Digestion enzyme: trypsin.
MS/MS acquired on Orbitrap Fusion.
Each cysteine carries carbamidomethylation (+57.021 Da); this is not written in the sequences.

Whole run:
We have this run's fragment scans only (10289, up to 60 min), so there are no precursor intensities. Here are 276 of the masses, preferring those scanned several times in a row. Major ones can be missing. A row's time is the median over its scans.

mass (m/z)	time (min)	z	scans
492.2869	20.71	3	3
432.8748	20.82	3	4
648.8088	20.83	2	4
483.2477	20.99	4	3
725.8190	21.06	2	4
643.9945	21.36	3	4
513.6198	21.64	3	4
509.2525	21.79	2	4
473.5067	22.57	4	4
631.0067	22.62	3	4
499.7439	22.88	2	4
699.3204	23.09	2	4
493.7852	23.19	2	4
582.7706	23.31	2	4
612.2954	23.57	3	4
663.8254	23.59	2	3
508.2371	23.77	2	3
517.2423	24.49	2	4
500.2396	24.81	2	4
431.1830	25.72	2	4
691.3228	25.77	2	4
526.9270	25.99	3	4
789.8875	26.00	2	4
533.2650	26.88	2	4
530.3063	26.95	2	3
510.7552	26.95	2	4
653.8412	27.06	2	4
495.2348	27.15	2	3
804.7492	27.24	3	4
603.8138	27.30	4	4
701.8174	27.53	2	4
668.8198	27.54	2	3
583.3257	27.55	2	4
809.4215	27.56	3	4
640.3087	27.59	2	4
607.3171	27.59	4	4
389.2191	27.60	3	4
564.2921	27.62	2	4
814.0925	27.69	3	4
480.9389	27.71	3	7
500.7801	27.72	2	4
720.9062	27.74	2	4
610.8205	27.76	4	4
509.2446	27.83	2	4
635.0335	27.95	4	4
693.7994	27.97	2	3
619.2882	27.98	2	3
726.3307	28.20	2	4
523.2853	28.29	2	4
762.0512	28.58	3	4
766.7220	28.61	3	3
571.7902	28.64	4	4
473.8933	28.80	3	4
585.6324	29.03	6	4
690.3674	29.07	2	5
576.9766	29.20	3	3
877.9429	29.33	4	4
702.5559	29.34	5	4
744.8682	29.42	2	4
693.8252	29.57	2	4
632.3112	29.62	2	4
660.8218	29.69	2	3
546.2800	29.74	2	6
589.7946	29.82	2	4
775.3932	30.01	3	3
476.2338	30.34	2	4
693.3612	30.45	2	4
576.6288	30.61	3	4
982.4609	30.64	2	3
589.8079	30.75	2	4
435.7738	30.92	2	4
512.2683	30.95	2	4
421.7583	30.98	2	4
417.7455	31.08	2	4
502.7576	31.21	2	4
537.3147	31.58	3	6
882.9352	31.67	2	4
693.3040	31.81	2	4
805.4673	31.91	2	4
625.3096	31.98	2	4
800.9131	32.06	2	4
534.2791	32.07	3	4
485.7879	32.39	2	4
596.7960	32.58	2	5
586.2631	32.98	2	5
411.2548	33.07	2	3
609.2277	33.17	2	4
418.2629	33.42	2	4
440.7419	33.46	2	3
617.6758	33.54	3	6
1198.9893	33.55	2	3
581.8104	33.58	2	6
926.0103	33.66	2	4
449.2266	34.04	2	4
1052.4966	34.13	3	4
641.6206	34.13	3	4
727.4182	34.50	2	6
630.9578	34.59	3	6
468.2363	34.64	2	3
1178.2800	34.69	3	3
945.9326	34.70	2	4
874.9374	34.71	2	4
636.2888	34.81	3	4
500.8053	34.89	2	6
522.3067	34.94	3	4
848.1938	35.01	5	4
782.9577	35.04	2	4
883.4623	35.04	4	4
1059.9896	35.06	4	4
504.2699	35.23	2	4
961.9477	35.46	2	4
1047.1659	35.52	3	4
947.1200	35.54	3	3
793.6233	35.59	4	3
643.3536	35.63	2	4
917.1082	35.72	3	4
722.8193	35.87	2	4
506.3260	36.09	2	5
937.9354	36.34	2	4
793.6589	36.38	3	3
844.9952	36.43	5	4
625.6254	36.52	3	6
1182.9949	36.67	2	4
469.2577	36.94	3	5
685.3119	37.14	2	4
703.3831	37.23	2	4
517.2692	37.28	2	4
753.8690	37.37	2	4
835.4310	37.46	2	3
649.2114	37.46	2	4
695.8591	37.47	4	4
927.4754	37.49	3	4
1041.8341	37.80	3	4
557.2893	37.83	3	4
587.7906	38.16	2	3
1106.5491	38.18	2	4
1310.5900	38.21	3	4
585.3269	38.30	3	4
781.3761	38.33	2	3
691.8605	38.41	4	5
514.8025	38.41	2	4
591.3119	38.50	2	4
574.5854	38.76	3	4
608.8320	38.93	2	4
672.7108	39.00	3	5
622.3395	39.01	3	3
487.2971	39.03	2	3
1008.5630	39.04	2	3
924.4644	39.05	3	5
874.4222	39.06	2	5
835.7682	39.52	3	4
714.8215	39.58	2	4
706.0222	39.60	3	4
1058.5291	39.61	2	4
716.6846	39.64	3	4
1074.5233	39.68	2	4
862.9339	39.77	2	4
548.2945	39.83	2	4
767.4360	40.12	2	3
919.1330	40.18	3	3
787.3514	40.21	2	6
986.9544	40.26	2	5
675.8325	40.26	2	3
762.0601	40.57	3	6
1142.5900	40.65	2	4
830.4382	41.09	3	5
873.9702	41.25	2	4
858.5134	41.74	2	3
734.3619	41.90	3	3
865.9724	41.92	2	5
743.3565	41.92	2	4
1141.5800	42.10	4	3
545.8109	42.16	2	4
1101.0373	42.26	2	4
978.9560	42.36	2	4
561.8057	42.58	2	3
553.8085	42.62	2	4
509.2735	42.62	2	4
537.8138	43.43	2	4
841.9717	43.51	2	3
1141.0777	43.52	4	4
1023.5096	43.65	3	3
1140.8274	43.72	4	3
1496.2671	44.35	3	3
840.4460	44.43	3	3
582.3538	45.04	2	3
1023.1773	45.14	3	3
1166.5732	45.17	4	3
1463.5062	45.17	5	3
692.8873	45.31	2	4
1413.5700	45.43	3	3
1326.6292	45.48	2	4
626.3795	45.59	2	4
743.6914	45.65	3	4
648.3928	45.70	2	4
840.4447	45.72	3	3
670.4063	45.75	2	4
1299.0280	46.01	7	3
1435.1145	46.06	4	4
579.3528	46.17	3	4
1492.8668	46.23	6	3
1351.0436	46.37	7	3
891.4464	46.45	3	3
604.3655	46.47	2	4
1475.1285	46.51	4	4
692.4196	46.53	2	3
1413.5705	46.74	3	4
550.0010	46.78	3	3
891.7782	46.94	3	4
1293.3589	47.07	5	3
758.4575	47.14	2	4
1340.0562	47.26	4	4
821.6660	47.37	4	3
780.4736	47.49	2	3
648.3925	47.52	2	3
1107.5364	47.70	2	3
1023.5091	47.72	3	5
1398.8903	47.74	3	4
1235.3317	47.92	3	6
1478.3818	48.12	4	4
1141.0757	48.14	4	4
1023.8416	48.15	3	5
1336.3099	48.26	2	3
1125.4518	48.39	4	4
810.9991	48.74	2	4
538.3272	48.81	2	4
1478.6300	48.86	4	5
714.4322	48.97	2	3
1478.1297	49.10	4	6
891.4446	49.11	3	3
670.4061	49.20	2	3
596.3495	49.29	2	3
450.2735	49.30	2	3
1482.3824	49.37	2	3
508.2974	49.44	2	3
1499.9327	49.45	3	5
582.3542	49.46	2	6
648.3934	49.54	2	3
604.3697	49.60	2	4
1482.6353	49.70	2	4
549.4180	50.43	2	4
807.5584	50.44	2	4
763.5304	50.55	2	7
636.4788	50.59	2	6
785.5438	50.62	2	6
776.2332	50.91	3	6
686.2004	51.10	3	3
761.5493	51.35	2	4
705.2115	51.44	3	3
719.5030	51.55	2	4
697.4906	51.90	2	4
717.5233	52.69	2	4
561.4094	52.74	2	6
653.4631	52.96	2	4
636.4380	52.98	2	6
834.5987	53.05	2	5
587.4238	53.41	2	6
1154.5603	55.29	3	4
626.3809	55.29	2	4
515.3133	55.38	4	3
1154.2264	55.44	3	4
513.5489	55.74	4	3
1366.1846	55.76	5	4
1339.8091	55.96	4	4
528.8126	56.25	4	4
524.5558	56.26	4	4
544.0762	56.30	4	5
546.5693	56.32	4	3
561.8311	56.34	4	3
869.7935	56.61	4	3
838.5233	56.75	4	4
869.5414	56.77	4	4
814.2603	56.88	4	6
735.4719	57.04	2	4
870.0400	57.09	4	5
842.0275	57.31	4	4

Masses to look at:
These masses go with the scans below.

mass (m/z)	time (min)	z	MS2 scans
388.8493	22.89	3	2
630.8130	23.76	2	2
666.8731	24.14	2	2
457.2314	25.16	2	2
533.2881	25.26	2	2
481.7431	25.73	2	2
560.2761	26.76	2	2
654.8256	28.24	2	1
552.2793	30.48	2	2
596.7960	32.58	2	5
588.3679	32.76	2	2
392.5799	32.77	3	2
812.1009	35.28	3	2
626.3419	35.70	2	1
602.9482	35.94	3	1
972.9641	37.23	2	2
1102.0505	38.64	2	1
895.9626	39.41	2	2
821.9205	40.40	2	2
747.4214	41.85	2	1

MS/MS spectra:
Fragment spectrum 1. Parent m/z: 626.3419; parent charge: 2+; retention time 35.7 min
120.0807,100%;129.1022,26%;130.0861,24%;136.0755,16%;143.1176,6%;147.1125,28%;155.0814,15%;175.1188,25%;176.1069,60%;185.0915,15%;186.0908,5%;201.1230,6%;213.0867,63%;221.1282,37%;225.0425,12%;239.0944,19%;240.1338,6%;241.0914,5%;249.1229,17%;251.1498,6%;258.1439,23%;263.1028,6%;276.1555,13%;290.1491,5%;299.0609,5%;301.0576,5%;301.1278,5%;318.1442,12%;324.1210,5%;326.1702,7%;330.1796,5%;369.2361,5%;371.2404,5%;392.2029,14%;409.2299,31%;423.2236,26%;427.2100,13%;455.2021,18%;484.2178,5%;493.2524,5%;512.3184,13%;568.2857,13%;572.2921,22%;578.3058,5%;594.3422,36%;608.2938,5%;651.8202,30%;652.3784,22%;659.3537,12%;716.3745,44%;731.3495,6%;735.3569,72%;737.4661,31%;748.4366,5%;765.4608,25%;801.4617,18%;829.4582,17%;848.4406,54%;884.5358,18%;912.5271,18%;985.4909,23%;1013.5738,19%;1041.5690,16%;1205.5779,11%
Fragment matches:
y1 +K 147.1125
y2 +E 276.1555
y3 +F 423.2236
b4 512.3184
b5 +M[Oxidation] 659.3537
b5^2+ 330.1796
b6 +G 716.3745
b7 +I 829.4582
y1-H2O 129.1022
y1-NH3 130.0861
y2-H2O 258.1439
b6-CH4SO 652.3784
b7-CH4SO 765.4608
b8-CH4SO 912.5271
b9-CH4SO 1041.5690
a3 371.2404
a7 801.4617
precursor-CH4SO^2+ 594.3422
imm(F) 120.0807
Best match: RELLM[Oxidation]GIFEK
Certainty: 99%

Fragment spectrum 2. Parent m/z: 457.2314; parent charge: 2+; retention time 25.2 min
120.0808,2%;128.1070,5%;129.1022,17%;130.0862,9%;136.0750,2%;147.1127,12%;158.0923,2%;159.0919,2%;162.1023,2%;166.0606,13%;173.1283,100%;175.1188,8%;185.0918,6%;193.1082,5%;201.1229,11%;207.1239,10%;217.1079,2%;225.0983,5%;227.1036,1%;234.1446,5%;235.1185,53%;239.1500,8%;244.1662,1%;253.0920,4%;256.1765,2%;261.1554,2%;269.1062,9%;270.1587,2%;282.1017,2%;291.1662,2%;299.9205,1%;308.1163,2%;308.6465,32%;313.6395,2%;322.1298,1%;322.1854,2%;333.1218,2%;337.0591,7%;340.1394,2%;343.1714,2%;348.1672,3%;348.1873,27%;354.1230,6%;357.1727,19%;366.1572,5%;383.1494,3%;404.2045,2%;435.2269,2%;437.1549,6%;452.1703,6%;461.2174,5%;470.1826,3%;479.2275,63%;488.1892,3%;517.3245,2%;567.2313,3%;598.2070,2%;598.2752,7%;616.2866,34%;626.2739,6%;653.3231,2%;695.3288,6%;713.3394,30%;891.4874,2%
Fragment matches:
y1 +K 147.1127
y2 +S 234.1446
y3 +G 291.1662
y4 +G 348.1873
y5 +M 479.2275
y6 +H 616.2866
y6^2+ 308.6465
y7 +P 713.3394
y7^2+ 357.1727
b2 +SL 201.1229
y1-H2O 129.1022
y1-NH3 130.0862
y5-H2O 461.2174
y6-H2O 598.2752
y7-H2O 695.3288
y7-H2O^2+ 348.1672
a2 173.1283
internal-PH-CO 207.1239
internal-PH 235.1185
internal-HM 269.1062
internal-MGGS 333.1218
internal-PHM 366.1572
internal-HMGG 383.1494
internal-PHMGGS 567.2313
Best match: SLPHMGGSK
Certainty: 99%

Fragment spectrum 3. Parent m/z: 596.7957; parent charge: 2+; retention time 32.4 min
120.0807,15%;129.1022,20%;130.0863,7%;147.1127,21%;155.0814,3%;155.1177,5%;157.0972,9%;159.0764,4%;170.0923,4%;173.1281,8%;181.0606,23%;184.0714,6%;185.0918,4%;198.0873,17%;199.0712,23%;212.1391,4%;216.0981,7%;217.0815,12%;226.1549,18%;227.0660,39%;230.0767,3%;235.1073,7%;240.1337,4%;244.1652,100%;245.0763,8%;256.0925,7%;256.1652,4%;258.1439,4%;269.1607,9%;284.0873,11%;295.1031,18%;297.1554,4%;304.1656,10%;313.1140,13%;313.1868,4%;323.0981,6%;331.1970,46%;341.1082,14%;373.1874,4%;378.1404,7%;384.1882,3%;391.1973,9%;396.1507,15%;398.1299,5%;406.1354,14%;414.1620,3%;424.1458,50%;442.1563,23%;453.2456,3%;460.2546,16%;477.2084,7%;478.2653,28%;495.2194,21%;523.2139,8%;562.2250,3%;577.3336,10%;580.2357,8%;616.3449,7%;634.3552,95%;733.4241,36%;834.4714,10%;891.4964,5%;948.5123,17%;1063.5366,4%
Fragment matches:
y1 +K 147.1127
y2 +P 244.1652
y3 +S 331.1970
y4 +F 478.2653
y5 +V 577.3336
y6 +G 634.3552
y7 +V 733.4241
y8 +T 834.4714
y9 +G 891.4964
y10 +G 948.5123
y11 +D 1063.5366
b2 +ED 245.0763
y1-H2O 129.1022
y1-NH3 130.0863
y2-H2O 226.1549
y3-H2O 313.1868
y4-H2O 460.2546
y6-H2O 616.3449
b2-H2O 227.0660
b3-H2O 284.0873
b4-H2O 341.1082
b5-H2O 442.1563
a2 217.0815
internal-VG 157.0972
internal-GT 159.0764
internal-SP 185.0918
internal-GGT-H2O 198.0873
internal-GGT 216.0981
internal-DGG 230.0767
internal-FS 235.1073
internal-GTV-H2O 240.1337
internal-VGV 256.1652
internal-GTV 258.1439
internal-GVF 304.1656
internal-GVFS 391.1973
imm(F) 120.0807
Best match: EDGGTVGVFSPK
Certainty: 99%

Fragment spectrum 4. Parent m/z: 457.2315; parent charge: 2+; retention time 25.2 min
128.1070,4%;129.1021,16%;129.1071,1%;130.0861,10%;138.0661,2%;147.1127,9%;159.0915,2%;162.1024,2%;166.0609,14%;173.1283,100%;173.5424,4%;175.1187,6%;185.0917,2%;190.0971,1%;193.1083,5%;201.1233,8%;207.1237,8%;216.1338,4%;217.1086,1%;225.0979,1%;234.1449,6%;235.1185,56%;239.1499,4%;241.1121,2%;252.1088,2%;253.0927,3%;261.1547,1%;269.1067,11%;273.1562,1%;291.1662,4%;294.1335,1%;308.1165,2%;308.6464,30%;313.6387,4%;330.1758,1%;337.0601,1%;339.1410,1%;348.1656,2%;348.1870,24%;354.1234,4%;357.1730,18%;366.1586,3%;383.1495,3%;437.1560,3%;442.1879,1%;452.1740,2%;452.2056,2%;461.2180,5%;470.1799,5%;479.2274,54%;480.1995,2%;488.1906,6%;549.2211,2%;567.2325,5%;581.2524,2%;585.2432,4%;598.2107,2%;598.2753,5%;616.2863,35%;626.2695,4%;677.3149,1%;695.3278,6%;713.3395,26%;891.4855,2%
Same precursor as scan 2 and at about the same time. Recurring here: that scan's y2, y3, y4, y5, y6, y6^2+, y7 and y7^2+.
Fragment matches:
y1 +K 147.1127
y2 +S 234.1449
y3 +G 291.1662
y4 +G 348.1870
y5 +M 479.2274
y6 +H 616.2863
y6^2+ 308.6464
y7 +P 713.3395
y7^2+ 357.1730
b2 +SL 201.1233
y1-H2O 129.1021
y1-NH3 130.0861
y2-H2O 216.1338
y3-H2O 273.1562
y4-H2O 330.1758
y5-H2O 461.2180
y6-H2O 598.2753
y7-H2O 695.3278
y7-H2O^2+ 348.1656
a2 173.1283
internal-PH-CO 207.1237
internal-PH 235.1185
internal-HM-CO 241.1121
internal-HM 269.1067
internal-PHM 366.1586
internal-HMGG 383.1495
internal-PHMGG 480.1995
internal-PHMGGS 567.2325
Best match: SLPHMGGSK
Certainty: 99%

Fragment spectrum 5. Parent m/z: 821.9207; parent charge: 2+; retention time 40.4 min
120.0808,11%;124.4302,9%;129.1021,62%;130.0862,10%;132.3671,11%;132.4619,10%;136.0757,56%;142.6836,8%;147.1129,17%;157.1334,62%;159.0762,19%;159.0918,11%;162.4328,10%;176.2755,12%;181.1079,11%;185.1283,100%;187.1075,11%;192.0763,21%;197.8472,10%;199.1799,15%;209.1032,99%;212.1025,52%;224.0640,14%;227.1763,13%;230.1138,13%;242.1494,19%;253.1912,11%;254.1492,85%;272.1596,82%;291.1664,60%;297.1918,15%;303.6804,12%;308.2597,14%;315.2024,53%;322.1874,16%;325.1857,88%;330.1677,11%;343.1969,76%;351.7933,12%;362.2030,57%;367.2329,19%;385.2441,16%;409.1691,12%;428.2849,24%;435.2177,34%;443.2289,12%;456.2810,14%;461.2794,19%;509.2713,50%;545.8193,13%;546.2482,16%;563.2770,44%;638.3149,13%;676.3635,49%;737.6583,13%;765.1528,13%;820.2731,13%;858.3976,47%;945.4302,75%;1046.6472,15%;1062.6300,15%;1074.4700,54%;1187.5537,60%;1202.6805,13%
Fragment matches:
y1 +K 147.1129
y3 +SG 291.1664
y4 +A 362.2030
y5 +F 509.2713
y6 +E 638.3149
y8 +GY 858.3976
y9 +S 945.4302
y10 +E 1074.4700
y11 +L 1187.5537
b2 +IA 185.1283
b3 +S 272.1596
b4 +A 343.1969
b5 +I 456.2810
y1-H2O 129.1021
y1-NH3 130.0862
y2-NH3 187.1075
b3-H2O 254.1492
b4-H2O 325.1857
a2 157.1334
a4 315.2024
a5 428.2849
internal-AS 159.0762
internal-IL-CO 199.1799
internal-ASA-H2O 212.1025
internal-IL 227.1763
internal-ASA 230.1138
internal-LES 330.1677
internal-SAIL 385.2441
imm(F) 120.0808
imm(Y) 136.0757
Best match: IASAILESGYEFASGK
Certainty: 99%

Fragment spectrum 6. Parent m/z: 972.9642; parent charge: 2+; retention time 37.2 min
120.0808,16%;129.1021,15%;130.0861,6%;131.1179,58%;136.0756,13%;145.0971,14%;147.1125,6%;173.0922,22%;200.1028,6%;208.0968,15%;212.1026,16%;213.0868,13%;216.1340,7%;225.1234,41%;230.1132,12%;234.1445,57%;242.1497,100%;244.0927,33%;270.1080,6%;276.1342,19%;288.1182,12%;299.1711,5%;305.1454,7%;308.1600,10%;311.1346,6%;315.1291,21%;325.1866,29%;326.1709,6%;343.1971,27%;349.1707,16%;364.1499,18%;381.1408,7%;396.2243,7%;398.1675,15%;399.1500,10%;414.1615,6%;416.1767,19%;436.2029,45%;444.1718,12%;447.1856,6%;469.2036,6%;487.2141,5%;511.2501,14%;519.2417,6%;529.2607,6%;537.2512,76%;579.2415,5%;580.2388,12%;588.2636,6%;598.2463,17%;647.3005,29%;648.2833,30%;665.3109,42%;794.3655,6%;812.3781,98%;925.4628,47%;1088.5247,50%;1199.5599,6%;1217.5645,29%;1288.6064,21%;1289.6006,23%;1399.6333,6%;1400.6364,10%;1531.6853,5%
Fragment matches:
y1 +K 147.1125
y2 +S 234.1445
y3 +D 349.1707
y4 +S 436.2029
y5 +T 537.2512
y6 +Q 665.3109
y7 +F 812.3781
y8 +L 925.4628
y9 +Y 1088.5247
y10 +E 1217.5645
y11 +A 1288.6064
y13 +DQ 1531.6853
b2 +LQ 242.1497
b3 +T 343.1971
b5 +AD 529.2607
y1-H2O 129.1021
y1-NH3 130.0861
y2-H2O 216.1340
y5-H2O 519.2417
y6-H2O 647.3005
y6-NH3 648.2833
y7-H2O 794.3655
y10-H2O 1199.5599
y12-NH3 1399.6333
b2-NH3 225.1234
b3-H2O 325.1866
b3-NH3 326.1709
b4-H2O 396.2243
b5-H2O 511.2501
internal-TA-CO 145.0971
internal-TA 173.0922
internal-QA 200.1028
internal-QT-H2O 212.1026
internal-QT 230.1132
internal-DQ 244.0927
internal-TAD-H2O 270.1080
internal-FQ 276.1342
internal-TAD 288.1182
internal-ADQ 315.1291
internal-AEY 364.1499
internal-QTAD 416.1767
internal-DQAE 444.1718
imm(F) 120.0808
imm(Y) 136.0756
y11 isotope 1289.6006
y12-NH3 isotope 1400.6364
Best match: LQTADQAEYLFQTSDSK
Certainty: 99%

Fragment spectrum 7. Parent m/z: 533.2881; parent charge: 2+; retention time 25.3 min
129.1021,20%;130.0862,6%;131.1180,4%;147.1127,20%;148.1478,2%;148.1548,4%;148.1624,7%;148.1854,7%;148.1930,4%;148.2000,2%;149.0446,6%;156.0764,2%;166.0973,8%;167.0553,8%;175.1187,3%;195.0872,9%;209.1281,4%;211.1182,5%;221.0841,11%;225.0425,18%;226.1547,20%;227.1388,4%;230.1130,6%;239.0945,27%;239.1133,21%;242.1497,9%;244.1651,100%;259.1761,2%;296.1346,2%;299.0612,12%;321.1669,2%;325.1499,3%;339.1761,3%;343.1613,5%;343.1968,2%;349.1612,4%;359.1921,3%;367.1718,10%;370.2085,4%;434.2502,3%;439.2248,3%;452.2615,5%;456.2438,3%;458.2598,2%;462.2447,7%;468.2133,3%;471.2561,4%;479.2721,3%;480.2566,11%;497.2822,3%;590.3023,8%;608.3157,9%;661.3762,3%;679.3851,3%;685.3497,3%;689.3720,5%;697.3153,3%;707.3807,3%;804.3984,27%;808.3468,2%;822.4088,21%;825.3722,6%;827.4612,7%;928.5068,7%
Fragment matches:
y1 +K 147.1127
y2 +P 244.1651
y3 +D 359.1921
y4 +V 458.2598
y8 827.4612
y9 +T 928.5068
b2 +HT 239.1133
b3 +G 296.1346
b4 +A 367.1718
b5 +L 480.2566
b6 +Q 608.3157
b7 +V 707.3807
b8 +D 822.4088
y1-H2O 129.1021
y1-NH3 130.0862
y2-H2O 226.1547
y2-NH3 227.1388
y9-NH3^2+ 456.2438
b4-H2O 349.1612
b5-H2O 462.2447
b6-H2O 590.3023
b7-H2O 689.3720
b8-H2O 804.3984
a2 211.1182
a4 339.1761
a5 452.2615
a7 679.3851
internal-TGA 230.1130
internal-LQ 242.1497
internal-QVD 343.1613
internal-TGAL 343.1968
internal-GALQ 370.2085
Best match: HTGALQVDPK
Certainty: 99%

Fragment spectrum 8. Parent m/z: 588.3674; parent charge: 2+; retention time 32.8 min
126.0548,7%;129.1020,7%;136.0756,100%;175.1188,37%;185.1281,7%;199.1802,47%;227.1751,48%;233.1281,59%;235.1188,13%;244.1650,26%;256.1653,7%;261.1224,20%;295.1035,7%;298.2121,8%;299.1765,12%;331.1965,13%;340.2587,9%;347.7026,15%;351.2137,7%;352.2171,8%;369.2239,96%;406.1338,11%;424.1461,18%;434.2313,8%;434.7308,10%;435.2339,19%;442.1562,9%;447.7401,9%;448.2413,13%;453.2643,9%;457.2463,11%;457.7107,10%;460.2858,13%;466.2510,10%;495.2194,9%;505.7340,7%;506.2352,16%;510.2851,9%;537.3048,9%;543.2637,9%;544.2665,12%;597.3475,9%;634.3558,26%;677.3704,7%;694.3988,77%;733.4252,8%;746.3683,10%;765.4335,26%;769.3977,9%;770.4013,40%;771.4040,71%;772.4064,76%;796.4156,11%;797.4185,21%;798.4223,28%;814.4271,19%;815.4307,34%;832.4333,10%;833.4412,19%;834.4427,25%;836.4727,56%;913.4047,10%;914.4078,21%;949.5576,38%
Fragment matches:
y1 +R 175.1188
y4 +ATL 460.2858
y5 +H 597.3475
y5^2+ 299.1765
y6 +P 694.3988
y6^2+ 347.7026
y7 +A 765.4335
y8 +A 836.4727
y9 +L 949.5576
b2 +LL 227.1751
b3 +L 340.2587
y6-NH3 677.3704
a2 199.1802
internal-LAA 256.1653
internal-LLA 298.2121
Best match: LLLAAPHATLR
Certainty: 99%

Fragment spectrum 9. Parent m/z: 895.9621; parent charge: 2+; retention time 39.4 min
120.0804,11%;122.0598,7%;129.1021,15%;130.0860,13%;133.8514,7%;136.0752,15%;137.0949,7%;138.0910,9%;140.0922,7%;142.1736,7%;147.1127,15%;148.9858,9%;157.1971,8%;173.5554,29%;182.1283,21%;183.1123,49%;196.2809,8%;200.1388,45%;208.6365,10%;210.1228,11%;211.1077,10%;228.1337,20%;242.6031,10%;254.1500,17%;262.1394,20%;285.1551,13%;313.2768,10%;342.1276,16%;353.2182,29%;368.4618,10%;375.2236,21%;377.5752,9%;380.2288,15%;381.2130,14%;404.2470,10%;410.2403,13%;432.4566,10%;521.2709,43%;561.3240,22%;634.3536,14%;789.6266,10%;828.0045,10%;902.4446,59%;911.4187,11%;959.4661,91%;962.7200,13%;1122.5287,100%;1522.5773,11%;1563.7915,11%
Fragment matches:
y1 +K 147.1127
y2 +D 262.1394
y3 +I 375.2236
y5 +SV 561.3240
y8 +PED 902.4446
y9 +G 959.4661
y10 +Y 1122.5287
y15 1563.7915
b2 +QV 228.1337
b3 +G 285.1551
y1-H2O 129.1021
y1-NH3 130.0860
b2-H2O 210.1228
b2-NH3 211.1077
b4-H2O 380.2288
b4-NH3 381.2130
a2 200.1388
internal-PED 342.1276
imm(Y) 136.0752
Best match: QVGLGTLYGPEDSVIDK
Certainty: 99%

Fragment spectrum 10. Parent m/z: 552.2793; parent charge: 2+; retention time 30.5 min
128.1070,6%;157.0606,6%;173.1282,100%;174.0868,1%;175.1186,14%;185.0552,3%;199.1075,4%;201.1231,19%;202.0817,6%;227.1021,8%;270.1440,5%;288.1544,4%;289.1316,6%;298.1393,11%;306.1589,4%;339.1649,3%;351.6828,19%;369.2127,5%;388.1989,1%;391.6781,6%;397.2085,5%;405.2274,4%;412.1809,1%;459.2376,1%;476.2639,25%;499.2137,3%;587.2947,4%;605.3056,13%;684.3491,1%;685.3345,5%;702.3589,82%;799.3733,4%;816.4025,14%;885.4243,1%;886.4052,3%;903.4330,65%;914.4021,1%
Fragment matches:
y1 +R 175.1186
y2 +M 306.1589
y3 +V 405.2274
y4 +A 476.2639
y5 +E 605.3056
y6 +P 702.3589
y6^2+ 351.6828
y7 +N 816.4025
y8 +S 903.4330
b2 +SI 201.1231
b3 +S 288.1544
y2-NH3 289.1316
y3-NH3 388.1989
y4-NH3 459.2376
y5-H2O 587.2947
y6-H2O 684.3491
y6-NH3 685.3345
y7-NH3 799.3733
y8-H2O 885.4243
y8-NH3 886.4052
b3-H2O 270.1440
a2 173.1282
internal-SN-CO 174.0868
internal-PE-CO 199.1075
internal-SN 202.0817
internal-PE 227.1021
internal-PEA 298.1393
internal-PEAV 397.2085
internal-NPEA 412.1809
Best match: SISNPEAVMR
Certainty: 99%

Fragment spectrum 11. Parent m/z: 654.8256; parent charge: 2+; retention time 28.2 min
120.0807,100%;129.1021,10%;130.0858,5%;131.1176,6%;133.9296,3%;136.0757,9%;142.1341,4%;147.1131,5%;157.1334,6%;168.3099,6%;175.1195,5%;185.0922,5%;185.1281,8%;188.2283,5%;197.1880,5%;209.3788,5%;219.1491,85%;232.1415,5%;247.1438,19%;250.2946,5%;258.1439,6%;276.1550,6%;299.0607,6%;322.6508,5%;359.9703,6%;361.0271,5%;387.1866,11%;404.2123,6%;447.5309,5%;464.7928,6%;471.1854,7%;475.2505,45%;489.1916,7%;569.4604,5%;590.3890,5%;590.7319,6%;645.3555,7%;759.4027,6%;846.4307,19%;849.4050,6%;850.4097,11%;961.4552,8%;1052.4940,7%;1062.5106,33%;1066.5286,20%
Fragment matches:
y1 +K 147.1131
y2 +E 276.1550
y3 +Q 404.2123
y4 +A 475.2505
y6 +AV 645.3555
y7 +N 759.4027
y8 +S 846.4307
y9 +D 961.4552
y10 +T 1062.5106
b2 +FV 247.1438
y1-H2O 129.1021
y1-NH3 130.0858
y2-H2O 258.1439
y3-NH3 387.1866
a2 219.1491
imm(F) 120.0807
Best match: FVTDSNAVAQEK
Certainty: 99%

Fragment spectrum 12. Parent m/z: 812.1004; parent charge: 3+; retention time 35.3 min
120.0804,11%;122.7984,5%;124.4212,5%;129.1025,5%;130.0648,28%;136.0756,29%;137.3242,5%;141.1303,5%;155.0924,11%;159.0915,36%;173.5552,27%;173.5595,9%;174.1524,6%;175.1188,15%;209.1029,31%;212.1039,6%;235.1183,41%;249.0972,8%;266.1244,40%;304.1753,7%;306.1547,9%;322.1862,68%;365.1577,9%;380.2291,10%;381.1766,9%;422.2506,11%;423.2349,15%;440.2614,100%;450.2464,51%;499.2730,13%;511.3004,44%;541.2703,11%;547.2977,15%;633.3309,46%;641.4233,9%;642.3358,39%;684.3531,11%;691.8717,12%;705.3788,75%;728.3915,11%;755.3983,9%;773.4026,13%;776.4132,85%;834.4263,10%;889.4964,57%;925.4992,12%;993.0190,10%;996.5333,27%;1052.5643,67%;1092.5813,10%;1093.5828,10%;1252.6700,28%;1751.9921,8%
Fragment matches:
y1 +R 175.1188
y4 +PPA 440.2614
y5 +A 511.3004
y7 +GH 705.3788
y8 +A 776.4132
y9 +L 889.4964
y10 +Y 1052.5643
y12 +TV 1252.6700
y19^2+ 993.0190
b3 +LAH 322.1862
b4 +Q 450.2464
b5 +P 547.2977
b6 +H 684.3531
b7 +A 755.3983
b9 +LG 925.4992
b10 +A 996.5333
b12^2+ +WT 642.3358
b13^2+ +V 691.8717
b14^2+ +Y 773.4026
y4-H2O 422.2506
y4-NH3 423.2349
b3-H2O 304.1753
b12-H2O^2+ 633.3309
internal-AH 209.1029
internal-PH 235.1183
internal-HQ 266.1244
internal-PHA 306.1547
imm(Y) 136.0756
imm(W) 159.0915
Best match: LAHQPHALGAWTVYLAGHAPPAR
Certainty: 99%

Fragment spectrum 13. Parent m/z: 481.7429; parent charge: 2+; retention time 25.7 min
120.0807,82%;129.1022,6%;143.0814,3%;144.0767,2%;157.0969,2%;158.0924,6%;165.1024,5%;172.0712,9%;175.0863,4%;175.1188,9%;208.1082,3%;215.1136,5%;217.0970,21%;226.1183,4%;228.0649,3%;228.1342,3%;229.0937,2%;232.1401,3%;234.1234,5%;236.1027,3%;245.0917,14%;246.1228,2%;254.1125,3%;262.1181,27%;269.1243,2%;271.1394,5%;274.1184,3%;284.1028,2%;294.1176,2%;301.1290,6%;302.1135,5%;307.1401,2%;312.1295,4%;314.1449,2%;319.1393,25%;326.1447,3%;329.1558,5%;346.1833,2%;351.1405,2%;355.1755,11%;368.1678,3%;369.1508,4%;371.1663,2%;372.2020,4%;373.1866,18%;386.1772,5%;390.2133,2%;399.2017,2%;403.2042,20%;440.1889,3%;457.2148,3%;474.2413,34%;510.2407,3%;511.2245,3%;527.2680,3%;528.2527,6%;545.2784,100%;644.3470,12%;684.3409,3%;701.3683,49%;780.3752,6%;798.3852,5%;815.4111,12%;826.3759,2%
Fragment matches:
y1 +R 175.1188
y2 +G 232.1401
y3 +N 346.1833
y4 +G 403.2042
y5 +A 474.2413
y6 +A 545.2784
y7 +V 644.3470
y8 +G 701.3683
y9 +N 815.4111
b2 +FN 262.1181
b3 +G 319.1393
y1-NH3 158.0924
y2-NH3 215.1136
y3-NH3 329.1558
y4-NH3 386.1772
y5-NH3 457.2148
y6-NH3 528.2527
y8-NH3 684.3409
y9-NH3 798.3852
b2-NH3 245.0917
b3-H2O 301.1290
b3-NH3 302.1135
a2 234.1234
internal-GV-CO 129.1022
internal-AA 143.0814
internal-NG-CO 144.0767
internal-GV 157.0969
internal-NG 172.0712
internal-GVA 228.1342
internal-GNG 229.0937
internal-NGV 271.1394
internal-AAGN 314.1449
imm(F) 120.0807
Best match: FNGVAAGNGR
Certainty: 99%

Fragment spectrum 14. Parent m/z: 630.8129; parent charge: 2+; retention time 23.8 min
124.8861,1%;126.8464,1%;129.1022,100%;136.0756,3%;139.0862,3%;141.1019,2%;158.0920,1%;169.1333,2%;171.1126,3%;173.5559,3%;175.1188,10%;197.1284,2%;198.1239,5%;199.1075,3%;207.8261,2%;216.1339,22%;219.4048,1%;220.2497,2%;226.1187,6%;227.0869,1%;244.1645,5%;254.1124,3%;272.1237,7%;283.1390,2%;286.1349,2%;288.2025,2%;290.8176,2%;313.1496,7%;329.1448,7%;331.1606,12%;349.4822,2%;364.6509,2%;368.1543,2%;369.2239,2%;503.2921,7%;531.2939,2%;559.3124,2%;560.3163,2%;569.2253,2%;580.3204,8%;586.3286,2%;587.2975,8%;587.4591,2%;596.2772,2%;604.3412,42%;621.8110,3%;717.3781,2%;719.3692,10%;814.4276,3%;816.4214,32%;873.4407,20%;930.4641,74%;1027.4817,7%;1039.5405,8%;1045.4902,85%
Fragment matches:
y1 +R 175.1188
y2 +L 288.2025
y5 +GGT 503.2921
y6 +T 604.3412
y7 +D 719.3692
y8 +P 816.4214
y9 +G 873.4407
y10 +G 930.4641
y11 +D 1045.4902
y12^2+ +K 587.2975
b2 +SK 216.1339
b3 +D 331.1606
b7^2+ 329.1448
y1-NH3 158.0920
y6-H2O 586.3286
y11-H2O 1027.4817
b2-H2O 198.1239
b2-NH3 199.1075
b3-H2O 313.1496
precursor-H2O^2+ 621.8110
Best match: SKDGGPDTGGTLR
Certainty: 99%

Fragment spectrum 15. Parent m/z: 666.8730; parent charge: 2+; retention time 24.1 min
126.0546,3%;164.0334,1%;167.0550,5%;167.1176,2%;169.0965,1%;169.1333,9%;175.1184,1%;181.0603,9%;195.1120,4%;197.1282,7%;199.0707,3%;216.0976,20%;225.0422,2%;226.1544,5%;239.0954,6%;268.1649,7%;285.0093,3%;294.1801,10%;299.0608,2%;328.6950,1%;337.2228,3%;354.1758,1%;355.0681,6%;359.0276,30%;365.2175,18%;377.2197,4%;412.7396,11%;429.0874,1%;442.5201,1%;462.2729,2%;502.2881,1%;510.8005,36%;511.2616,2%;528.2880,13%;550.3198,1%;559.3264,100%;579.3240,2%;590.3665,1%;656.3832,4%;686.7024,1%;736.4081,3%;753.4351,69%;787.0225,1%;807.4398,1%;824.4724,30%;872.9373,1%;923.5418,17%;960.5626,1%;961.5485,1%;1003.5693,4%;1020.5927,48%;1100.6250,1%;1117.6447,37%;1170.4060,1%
Fragment matches:
y1 +R 175.1184
y5 528.2880
y6 +K 656.3832
y6^2+ 328.6950
y7 +P 753.4351
y7^2+ 377.2197
y8 +A 824.4724
y8^2+ 412.7396
y9 +V 923.5418
y9^2+ 462.2729
y10 +P 1020.5927
y10^2+ 510.8005
y11 +P 1117.6447
y11^2+ 559.3264
b2 +SQ 216.0976
y5-NH3 511.2616
y7-NH3 736.4081
y8-NH3 807.4398
y10-NH3 1003.5693
y10-NH3^2+ 502.2881
y11-NH3 1100.6250
b2-NH3 199.0707
internal-PP-CO 167.1176
internal-AP 169.0965
internal-PV-CO 169.1333
internal-PP 195.1120
internal-PV 197.1282
internal-PK 226.1544
internal-PVA 268.1649
internal-PPV 294.1801
internal-PQGA 354.1758
internal-PPVA 365.2175
internal-PKPQGA 579.3240
internal-PPVAPK 590.3665
Best match: SQPPVAPKPQGAR
Certainty: 99%

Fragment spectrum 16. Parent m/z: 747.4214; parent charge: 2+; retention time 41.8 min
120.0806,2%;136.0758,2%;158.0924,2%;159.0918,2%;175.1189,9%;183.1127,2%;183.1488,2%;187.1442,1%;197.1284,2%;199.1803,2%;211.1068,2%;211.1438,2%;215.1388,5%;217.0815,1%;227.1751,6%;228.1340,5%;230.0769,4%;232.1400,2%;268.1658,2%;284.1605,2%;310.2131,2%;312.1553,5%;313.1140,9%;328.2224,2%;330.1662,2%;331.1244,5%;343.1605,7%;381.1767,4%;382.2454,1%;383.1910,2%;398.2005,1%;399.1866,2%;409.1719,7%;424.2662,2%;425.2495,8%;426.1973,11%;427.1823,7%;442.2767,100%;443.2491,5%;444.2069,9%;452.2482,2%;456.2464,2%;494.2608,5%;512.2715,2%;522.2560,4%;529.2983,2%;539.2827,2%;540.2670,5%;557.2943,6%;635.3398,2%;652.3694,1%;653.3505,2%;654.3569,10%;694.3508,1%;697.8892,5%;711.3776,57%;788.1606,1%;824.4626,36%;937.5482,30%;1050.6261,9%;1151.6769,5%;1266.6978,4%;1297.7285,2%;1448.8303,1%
Fragment matches:
y1 +R 175.1189
y2 +G 232.1400
y4 +PL 442.2767
y6 +PD 654.3569
y7 +G 711.3776
y8 +L 824.4626
y10 +LL 1050.6261
y11 +T 1151.6769
y12 +D 1266.6978
b2 +LN 228.1340
b3 +D 343.1605
b4 +T 444.2069
b5 +L 557.2943
y1-NH3 158.0924
y4-H2O 424.2662
y4-NH3 425.2495
y7-NH3 694.3508
b2-NH3 211.1068
b4-H2O 426.1973
b4-NH3 427.1823
b5-H2O 539.2827
b5-NH3 540.2670
b6-H2O 652.3694
b6-NH3 653.3505
a5 529.2983
internal-PL-CO 183.1488
internal-TL-CO 187.1442
internal-TL-H2O 197.1284
internal-LL-CO 199.1803
internal-PL 211.1438
internal-TL 215.1388
internal-DT 217.0815
internal-LL 227.1751
internal-ND 230.0769
internal-LGP 268.1658
internal-TLL-H2O 310.2131
internal-DTL-H2O 312.1553
internal-NDT-H2O 313.1140
internal-TLL 328.2224
internal-DTL 330.1662
internal-NDT 331.1244
internal-LGPD 383.1910
internal-DTLL 443.2491
Best match: LNDTLLLGPDPLGR
Certainty: 99%

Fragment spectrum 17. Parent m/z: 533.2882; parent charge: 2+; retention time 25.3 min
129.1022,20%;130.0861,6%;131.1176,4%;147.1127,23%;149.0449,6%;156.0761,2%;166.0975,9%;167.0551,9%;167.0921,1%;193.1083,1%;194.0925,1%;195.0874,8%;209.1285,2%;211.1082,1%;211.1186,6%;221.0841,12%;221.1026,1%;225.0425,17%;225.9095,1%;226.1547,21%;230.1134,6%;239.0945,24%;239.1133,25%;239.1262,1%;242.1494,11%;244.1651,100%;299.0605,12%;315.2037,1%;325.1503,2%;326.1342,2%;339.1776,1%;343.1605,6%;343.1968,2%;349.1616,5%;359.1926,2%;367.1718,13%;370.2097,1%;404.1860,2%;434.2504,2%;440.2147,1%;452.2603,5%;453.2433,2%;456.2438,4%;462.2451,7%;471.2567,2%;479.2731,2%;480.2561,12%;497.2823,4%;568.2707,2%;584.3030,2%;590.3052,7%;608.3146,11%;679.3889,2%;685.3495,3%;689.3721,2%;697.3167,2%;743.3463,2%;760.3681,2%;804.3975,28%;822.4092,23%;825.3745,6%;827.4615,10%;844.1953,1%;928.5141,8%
Same precursor as scan 7 and at about the same time. Shared peaks include scan 7's b5, b6, b8, y1, y2, y3, y8 and y9.
Fragment matches:
y1 +K 147.1127
y2 +P 244.1651
y3 +D 359.1926
y8 827.4615
y9 +T 928.5141
b2 +HT 239.1133
b4 +GA 367.1718
b5 +L 480.2561
b6 +Q 608.3146
b8 +VD 822.4092
y1-H2O 129.1022
y1-NH3 130.0861
y2-H2O 226.1547
y9-NH3^2+ 456.2438
b2-H2O 221.1026
b4-H2O 349.1616
b5-H2O 462.2451
b6-H2O 590.3052
b7-H2O 689.3721
b8-H2O 804.3975
a2 211.1186
a4 339.1776
a5 452.2603
internal-TGA 230.1134
internal-LQ 242.1494
internal-QVD 343.1605
internal-TGAL 343.1968
internal-GALQ 370.2097
internal-QVDP 440.2147
Best match: HTGALQVDPK
Certainty: 99%

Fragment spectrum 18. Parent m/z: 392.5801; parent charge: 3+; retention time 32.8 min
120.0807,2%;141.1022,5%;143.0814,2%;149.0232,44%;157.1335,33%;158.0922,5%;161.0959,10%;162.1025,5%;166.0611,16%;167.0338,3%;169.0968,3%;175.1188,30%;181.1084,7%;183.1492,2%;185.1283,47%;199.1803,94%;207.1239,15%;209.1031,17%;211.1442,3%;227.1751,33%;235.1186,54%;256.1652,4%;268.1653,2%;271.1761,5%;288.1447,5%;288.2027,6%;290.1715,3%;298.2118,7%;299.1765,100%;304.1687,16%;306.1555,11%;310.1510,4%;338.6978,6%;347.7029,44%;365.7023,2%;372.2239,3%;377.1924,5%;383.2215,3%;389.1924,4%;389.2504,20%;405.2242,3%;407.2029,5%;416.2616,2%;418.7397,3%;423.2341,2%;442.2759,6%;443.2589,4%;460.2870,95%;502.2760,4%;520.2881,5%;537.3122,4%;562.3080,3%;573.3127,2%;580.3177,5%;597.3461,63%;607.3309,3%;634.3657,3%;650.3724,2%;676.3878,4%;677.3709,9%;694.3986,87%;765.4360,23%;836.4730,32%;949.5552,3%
The same neutral mass as scan 8, in a different charge state and at about the same time. The peaks in common include that scan's y4, y5, y5^2+, y6, y6^2+, y7, y8 and y9.
Fragment matches:
y1 +R 175.1188
y2 +L 288.2027
y3 +T 389.2504
y4 +A 460.2870
y5 +H 597.3461
y5^2+ 299.1765
y6 +P 694.3986
y6^2+ 347.7029
y7 +A 765.4360
y7^2+ 383.2215
y8 +A 836.4730
y8^2+ 418.7397
y9 +L 949.5552
b2 +LL 227.1751
y1-NH3 158.0922
y2-NH3 271.1761
y3-NH3 372.2239
y4-H2O 442.2759
y4-NH3 443.2589
y5-NH3 580.3177
y5-H2O^2+ 290.1715
y6-H2O 676.3878
y6-NH3 677.3709
y6-H2O^2+ 338.6978
a2 199.1803
internal-AP-CO 141.1022
internal-AA 143.0814
internal-LA-CO 157.1335
internal-AP 169.0968
internal-HA-CO 181.1084
internal-LA 185.1283
internal-PH-CO 207.1239
internal-HA 209.1031
internal-PH 235.1186
internal-LAA 256.1652
internal-LLA 298.2118
internal-APH 306.1555
internal-HAT 310.1510
internal-AAPH 377.1924
internal-PHAT 407.2029
internal-HATL 423.2341
internal-PHATL 520.2881
Best match: LLLAAPHATLR
Certainty: 99%

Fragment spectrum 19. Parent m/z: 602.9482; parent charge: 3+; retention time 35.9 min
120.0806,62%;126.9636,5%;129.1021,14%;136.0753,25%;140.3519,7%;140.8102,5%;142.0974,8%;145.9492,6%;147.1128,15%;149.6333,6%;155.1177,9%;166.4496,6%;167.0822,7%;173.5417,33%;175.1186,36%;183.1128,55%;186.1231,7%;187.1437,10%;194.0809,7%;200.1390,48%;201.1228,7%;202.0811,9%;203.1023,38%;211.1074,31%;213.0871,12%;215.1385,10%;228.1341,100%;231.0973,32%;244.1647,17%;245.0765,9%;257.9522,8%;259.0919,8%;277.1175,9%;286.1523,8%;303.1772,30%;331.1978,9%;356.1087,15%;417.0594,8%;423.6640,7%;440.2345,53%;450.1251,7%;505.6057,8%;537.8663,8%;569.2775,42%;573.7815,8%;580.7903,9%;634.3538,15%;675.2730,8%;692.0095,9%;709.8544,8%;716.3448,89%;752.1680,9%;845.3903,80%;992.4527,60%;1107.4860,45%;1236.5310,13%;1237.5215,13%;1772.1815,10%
Fragment matches:
y1 +R 175.1186
y2 +Q 303.1772
y3 +H 440.2345
y4 +E 569.2775
y5 +F 716.3448
y6 +E 845.3903
y7 +F 992.4527
y8 +D 1107.4860
y9 +E 1236.5310
b2 +LN 228.1341
y2-NH3 286.1523
b2-NH3 211.1074
a2 200.1390
internal-LT-CO 187.1437
internal-TE-CO 203.1023
internal-TE-H2O 213.0871
internal-LT 215.1385
internal-TE 231.0973
internal-ED 245.0765
internal-EE 259.0919
internal-FE 277.1175
imm(F) 120.0806
Best match: LNLTEEDFEFEHQR
Certainty: 99%

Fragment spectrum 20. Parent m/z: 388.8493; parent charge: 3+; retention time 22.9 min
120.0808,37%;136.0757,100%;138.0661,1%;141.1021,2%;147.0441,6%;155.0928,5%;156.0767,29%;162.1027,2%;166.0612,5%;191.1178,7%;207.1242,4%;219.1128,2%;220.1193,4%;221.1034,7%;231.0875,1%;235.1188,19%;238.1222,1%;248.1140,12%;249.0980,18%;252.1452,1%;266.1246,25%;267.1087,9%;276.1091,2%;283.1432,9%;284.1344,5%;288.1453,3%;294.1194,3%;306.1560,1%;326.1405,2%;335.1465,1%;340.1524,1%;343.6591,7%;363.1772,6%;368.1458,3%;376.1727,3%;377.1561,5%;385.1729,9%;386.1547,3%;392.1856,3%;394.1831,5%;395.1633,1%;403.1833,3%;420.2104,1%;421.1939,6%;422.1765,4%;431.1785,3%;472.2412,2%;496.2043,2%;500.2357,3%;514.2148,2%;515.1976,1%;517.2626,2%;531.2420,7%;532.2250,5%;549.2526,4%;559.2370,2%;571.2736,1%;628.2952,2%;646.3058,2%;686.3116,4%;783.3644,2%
Fragment matches: none
Best match: no confident match

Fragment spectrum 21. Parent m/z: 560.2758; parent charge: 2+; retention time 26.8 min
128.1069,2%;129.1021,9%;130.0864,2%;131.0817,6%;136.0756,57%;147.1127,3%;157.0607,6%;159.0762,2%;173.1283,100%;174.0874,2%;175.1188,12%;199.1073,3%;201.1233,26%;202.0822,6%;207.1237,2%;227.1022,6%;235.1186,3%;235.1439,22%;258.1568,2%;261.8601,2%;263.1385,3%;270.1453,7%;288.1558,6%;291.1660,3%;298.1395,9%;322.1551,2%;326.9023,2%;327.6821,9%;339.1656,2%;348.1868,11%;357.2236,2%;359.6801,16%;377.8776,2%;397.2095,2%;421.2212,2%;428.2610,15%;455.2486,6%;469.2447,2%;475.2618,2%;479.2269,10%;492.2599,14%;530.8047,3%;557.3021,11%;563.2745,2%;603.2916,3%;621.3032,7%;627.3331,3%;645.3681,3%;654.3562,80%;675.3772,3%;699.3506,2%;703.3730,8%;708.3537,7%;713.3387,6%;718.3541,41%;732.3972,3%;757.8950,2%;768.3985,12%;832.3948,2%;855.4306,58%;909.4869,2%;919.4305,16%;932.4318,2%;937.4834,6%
Compared with scan 10, the neutral mass is about 15.99 Da heavier. Shared peaks include scan 10's b2, b3 and y1. Moved by the same mass: that scan's y2 to 322.1551, y3 to 421.2212, y4 to 492.2599, y5 to 621.3032, y6 to 718.3541.
Fragment matches:
y1 +R 175.1188
y2 +M[Oxidation] 322.1551
y3 +V 421.2212
y4 +A 492.2599
y5 +E 621.3032
y6 +P 718.3541
y6^2+ 359.6801
y7 +N 832.3948
y8 +S 919.4305
b2 +SI 201.1233
b3 +S 288.1558
y2-CH4SO 258.1568
y3-CH4SO 357.2236
y4-CH4SO 428.2610
y5-CH4SO 557.3021
y5-H2O 603.2916
y6-CH4SO 654.3562
y6-CH4SO^2+ 327.6821
y7-CH4SO 768.3985
y8-CH4SO 855.4306
b3-H2O 270.1453
a2 173.1283
internal-PEA 298.1395
internal-PEAV 397.2095
Best match: SISNPEAVM[Oxidation]R
Certainty: 99%

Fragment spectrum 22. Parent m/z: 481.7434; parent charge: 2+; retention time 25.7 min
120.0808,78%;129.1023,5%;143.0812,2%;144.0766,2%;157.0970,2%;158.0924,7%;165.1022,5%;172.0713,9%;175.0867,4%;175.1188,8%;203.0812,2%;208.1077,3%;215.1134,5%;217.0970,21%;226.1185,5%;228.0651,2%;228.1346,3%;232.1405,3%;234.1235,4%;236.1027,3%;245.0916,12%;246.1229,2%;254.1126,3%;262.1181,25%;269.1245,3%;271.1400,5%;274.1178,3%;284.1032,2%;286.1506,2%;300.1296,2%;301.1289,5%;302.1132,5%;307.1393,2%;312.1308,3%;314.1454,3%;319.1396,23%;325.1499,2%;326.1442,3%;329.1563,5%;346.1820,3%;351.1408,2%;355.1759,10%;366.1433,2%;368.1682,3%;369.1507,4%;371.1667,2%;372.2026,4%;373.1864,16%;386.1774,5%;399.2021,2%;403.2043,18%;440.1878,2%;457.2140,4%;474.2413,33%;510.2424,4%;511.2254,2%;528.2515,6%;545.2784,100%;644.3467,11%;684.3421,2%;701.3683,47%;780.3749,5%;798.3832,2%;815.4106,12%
Same precursor as scan 13 and at about the same time. Shared peaks include scan 13's y2, y3, y4, y5, y6, y7, y8 and y9.
Fragment matches:
y1 +R 175.1188
y2 +G 232.1405
y3 +N 346.1820
y4 +G 403.2043
y5 +A 474.2413
y6 +A 545.2784
y7 +V 644.3467
y8 +G 701.3683
y9 +N 815.4106
b2 +FN 262.1181
b3 +G 319.1396
y1-NH3 158.0924
y2-NH3 215.1134
y3-NH3 329.1563
y4-NH3 386.1774
y5-NH3 457.2140
y6-NH3 528.2515
y8-NH3 684.3421
y9-NH3 798.3832
b2-NH3 245.0916
b3-H2O 301.1289
b3-NH3 302.1132
a2 234.1235
internal-GV-CO 129.1023
internal-AA 143.0812
internal-NG-CO 144.0766
internal-GV 157.0970
internal-NG 172.0713
internal-GVA 228.1346
internal-NGV 271.1400
internal-AGNG 300.1296
internal-AAGN 314.1454
imm(F) 120.0808
Best match: FNGVAAGNGR
Certainty: 99%

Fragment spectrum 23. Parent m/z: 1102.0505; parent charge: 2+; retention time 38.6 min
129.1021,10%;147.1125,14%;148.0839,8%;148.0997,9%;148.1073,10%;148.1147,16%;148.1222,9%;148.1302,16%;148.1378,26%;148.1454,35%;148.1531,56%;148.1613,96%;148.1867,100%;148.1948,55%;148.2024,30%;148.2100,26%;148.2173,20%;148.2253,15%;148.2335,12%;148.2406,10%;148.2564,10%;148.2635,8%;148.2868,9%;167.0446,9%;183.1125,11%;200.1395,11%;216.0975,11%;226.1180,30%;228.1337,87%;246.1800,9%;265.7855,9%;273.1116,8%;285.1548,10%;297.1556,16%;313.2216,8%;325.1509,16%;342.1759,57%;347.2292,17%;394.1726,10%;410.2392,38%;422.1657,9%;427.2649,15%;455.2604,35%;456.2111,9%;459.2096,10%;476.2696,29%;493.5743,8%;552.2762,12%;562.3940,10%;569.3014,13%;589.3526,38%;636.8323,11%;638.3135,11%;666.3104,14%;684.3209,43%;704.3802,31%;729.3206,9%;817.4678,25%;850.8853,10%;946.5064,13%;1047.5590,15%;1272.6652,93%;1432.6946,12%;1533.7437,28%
Fragment matches:
y1 +K 147.1125
y2 +V 246.1800
y3 +T 347.2292
y4 +E 476.2696
y5 +I 589.3526
y6 +D 704.3802
y7 +L 817.4678
y8 +E 946.5064
y9 +T 1047.5590
y11 +PQ 1272.6652
y11^2+ 636.8323
y12 +C 1432.6946
y13 +T 1533.7437
b3 +GGI 228.1337
b4 +N 342.1759
b5 +L 455.2604
b6 +N 569.3014
y1-H2O 129.1021
b4-NH3 325.1509
b6-NH3 552.2762
a3 200.1395
a5 427.2649
internal-GIN 285.1548
internal-PQTE 456.2111
internal-TELD 459.2096
internal-PQTELD 684.3209
Best match: GGINLNTTCPQTELDIETVK
Certainty: 99%

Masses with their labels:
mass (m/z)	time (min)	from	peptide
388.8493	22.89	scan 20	unknown
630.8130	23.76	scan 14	SKDGGPDTGGTLR
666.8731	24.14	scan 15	SQPPVAPKPQGAR
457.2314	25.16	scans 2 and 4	SLPHMGGSK
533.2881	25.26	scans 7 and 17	HTGALQVDPK
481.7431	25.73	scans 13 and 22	FNGVAAGNGR
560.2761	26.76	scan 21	SISNPEAVM[Oxidation]R
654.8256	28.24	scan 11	FVTDSNAVAQEK
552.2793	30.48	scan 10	SISNPEAVMR
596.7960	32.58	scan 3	EDGGTVGVFSPK
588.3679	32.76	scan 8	LLLAAPHATLR
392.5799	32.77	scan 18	LLLAAPHATLR
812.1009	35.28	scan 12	LAHQPHALGAWTVYLAGHAPPAR
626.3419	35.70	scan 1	RELLM[Oxidation]GIFEK
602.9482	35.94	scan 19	LNLTEEDFEFEHQR
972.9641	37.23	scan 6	LQTADQAEYLFQTSDSK
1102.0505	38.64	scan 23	GGINLNTTCPQTELDIETVK
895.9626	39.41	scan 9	QVGLGTLYGPEDSVIDK
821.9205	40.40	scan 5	IASAILESGYEFASGK
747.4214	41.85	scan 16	LNDTLLLGPDPLGR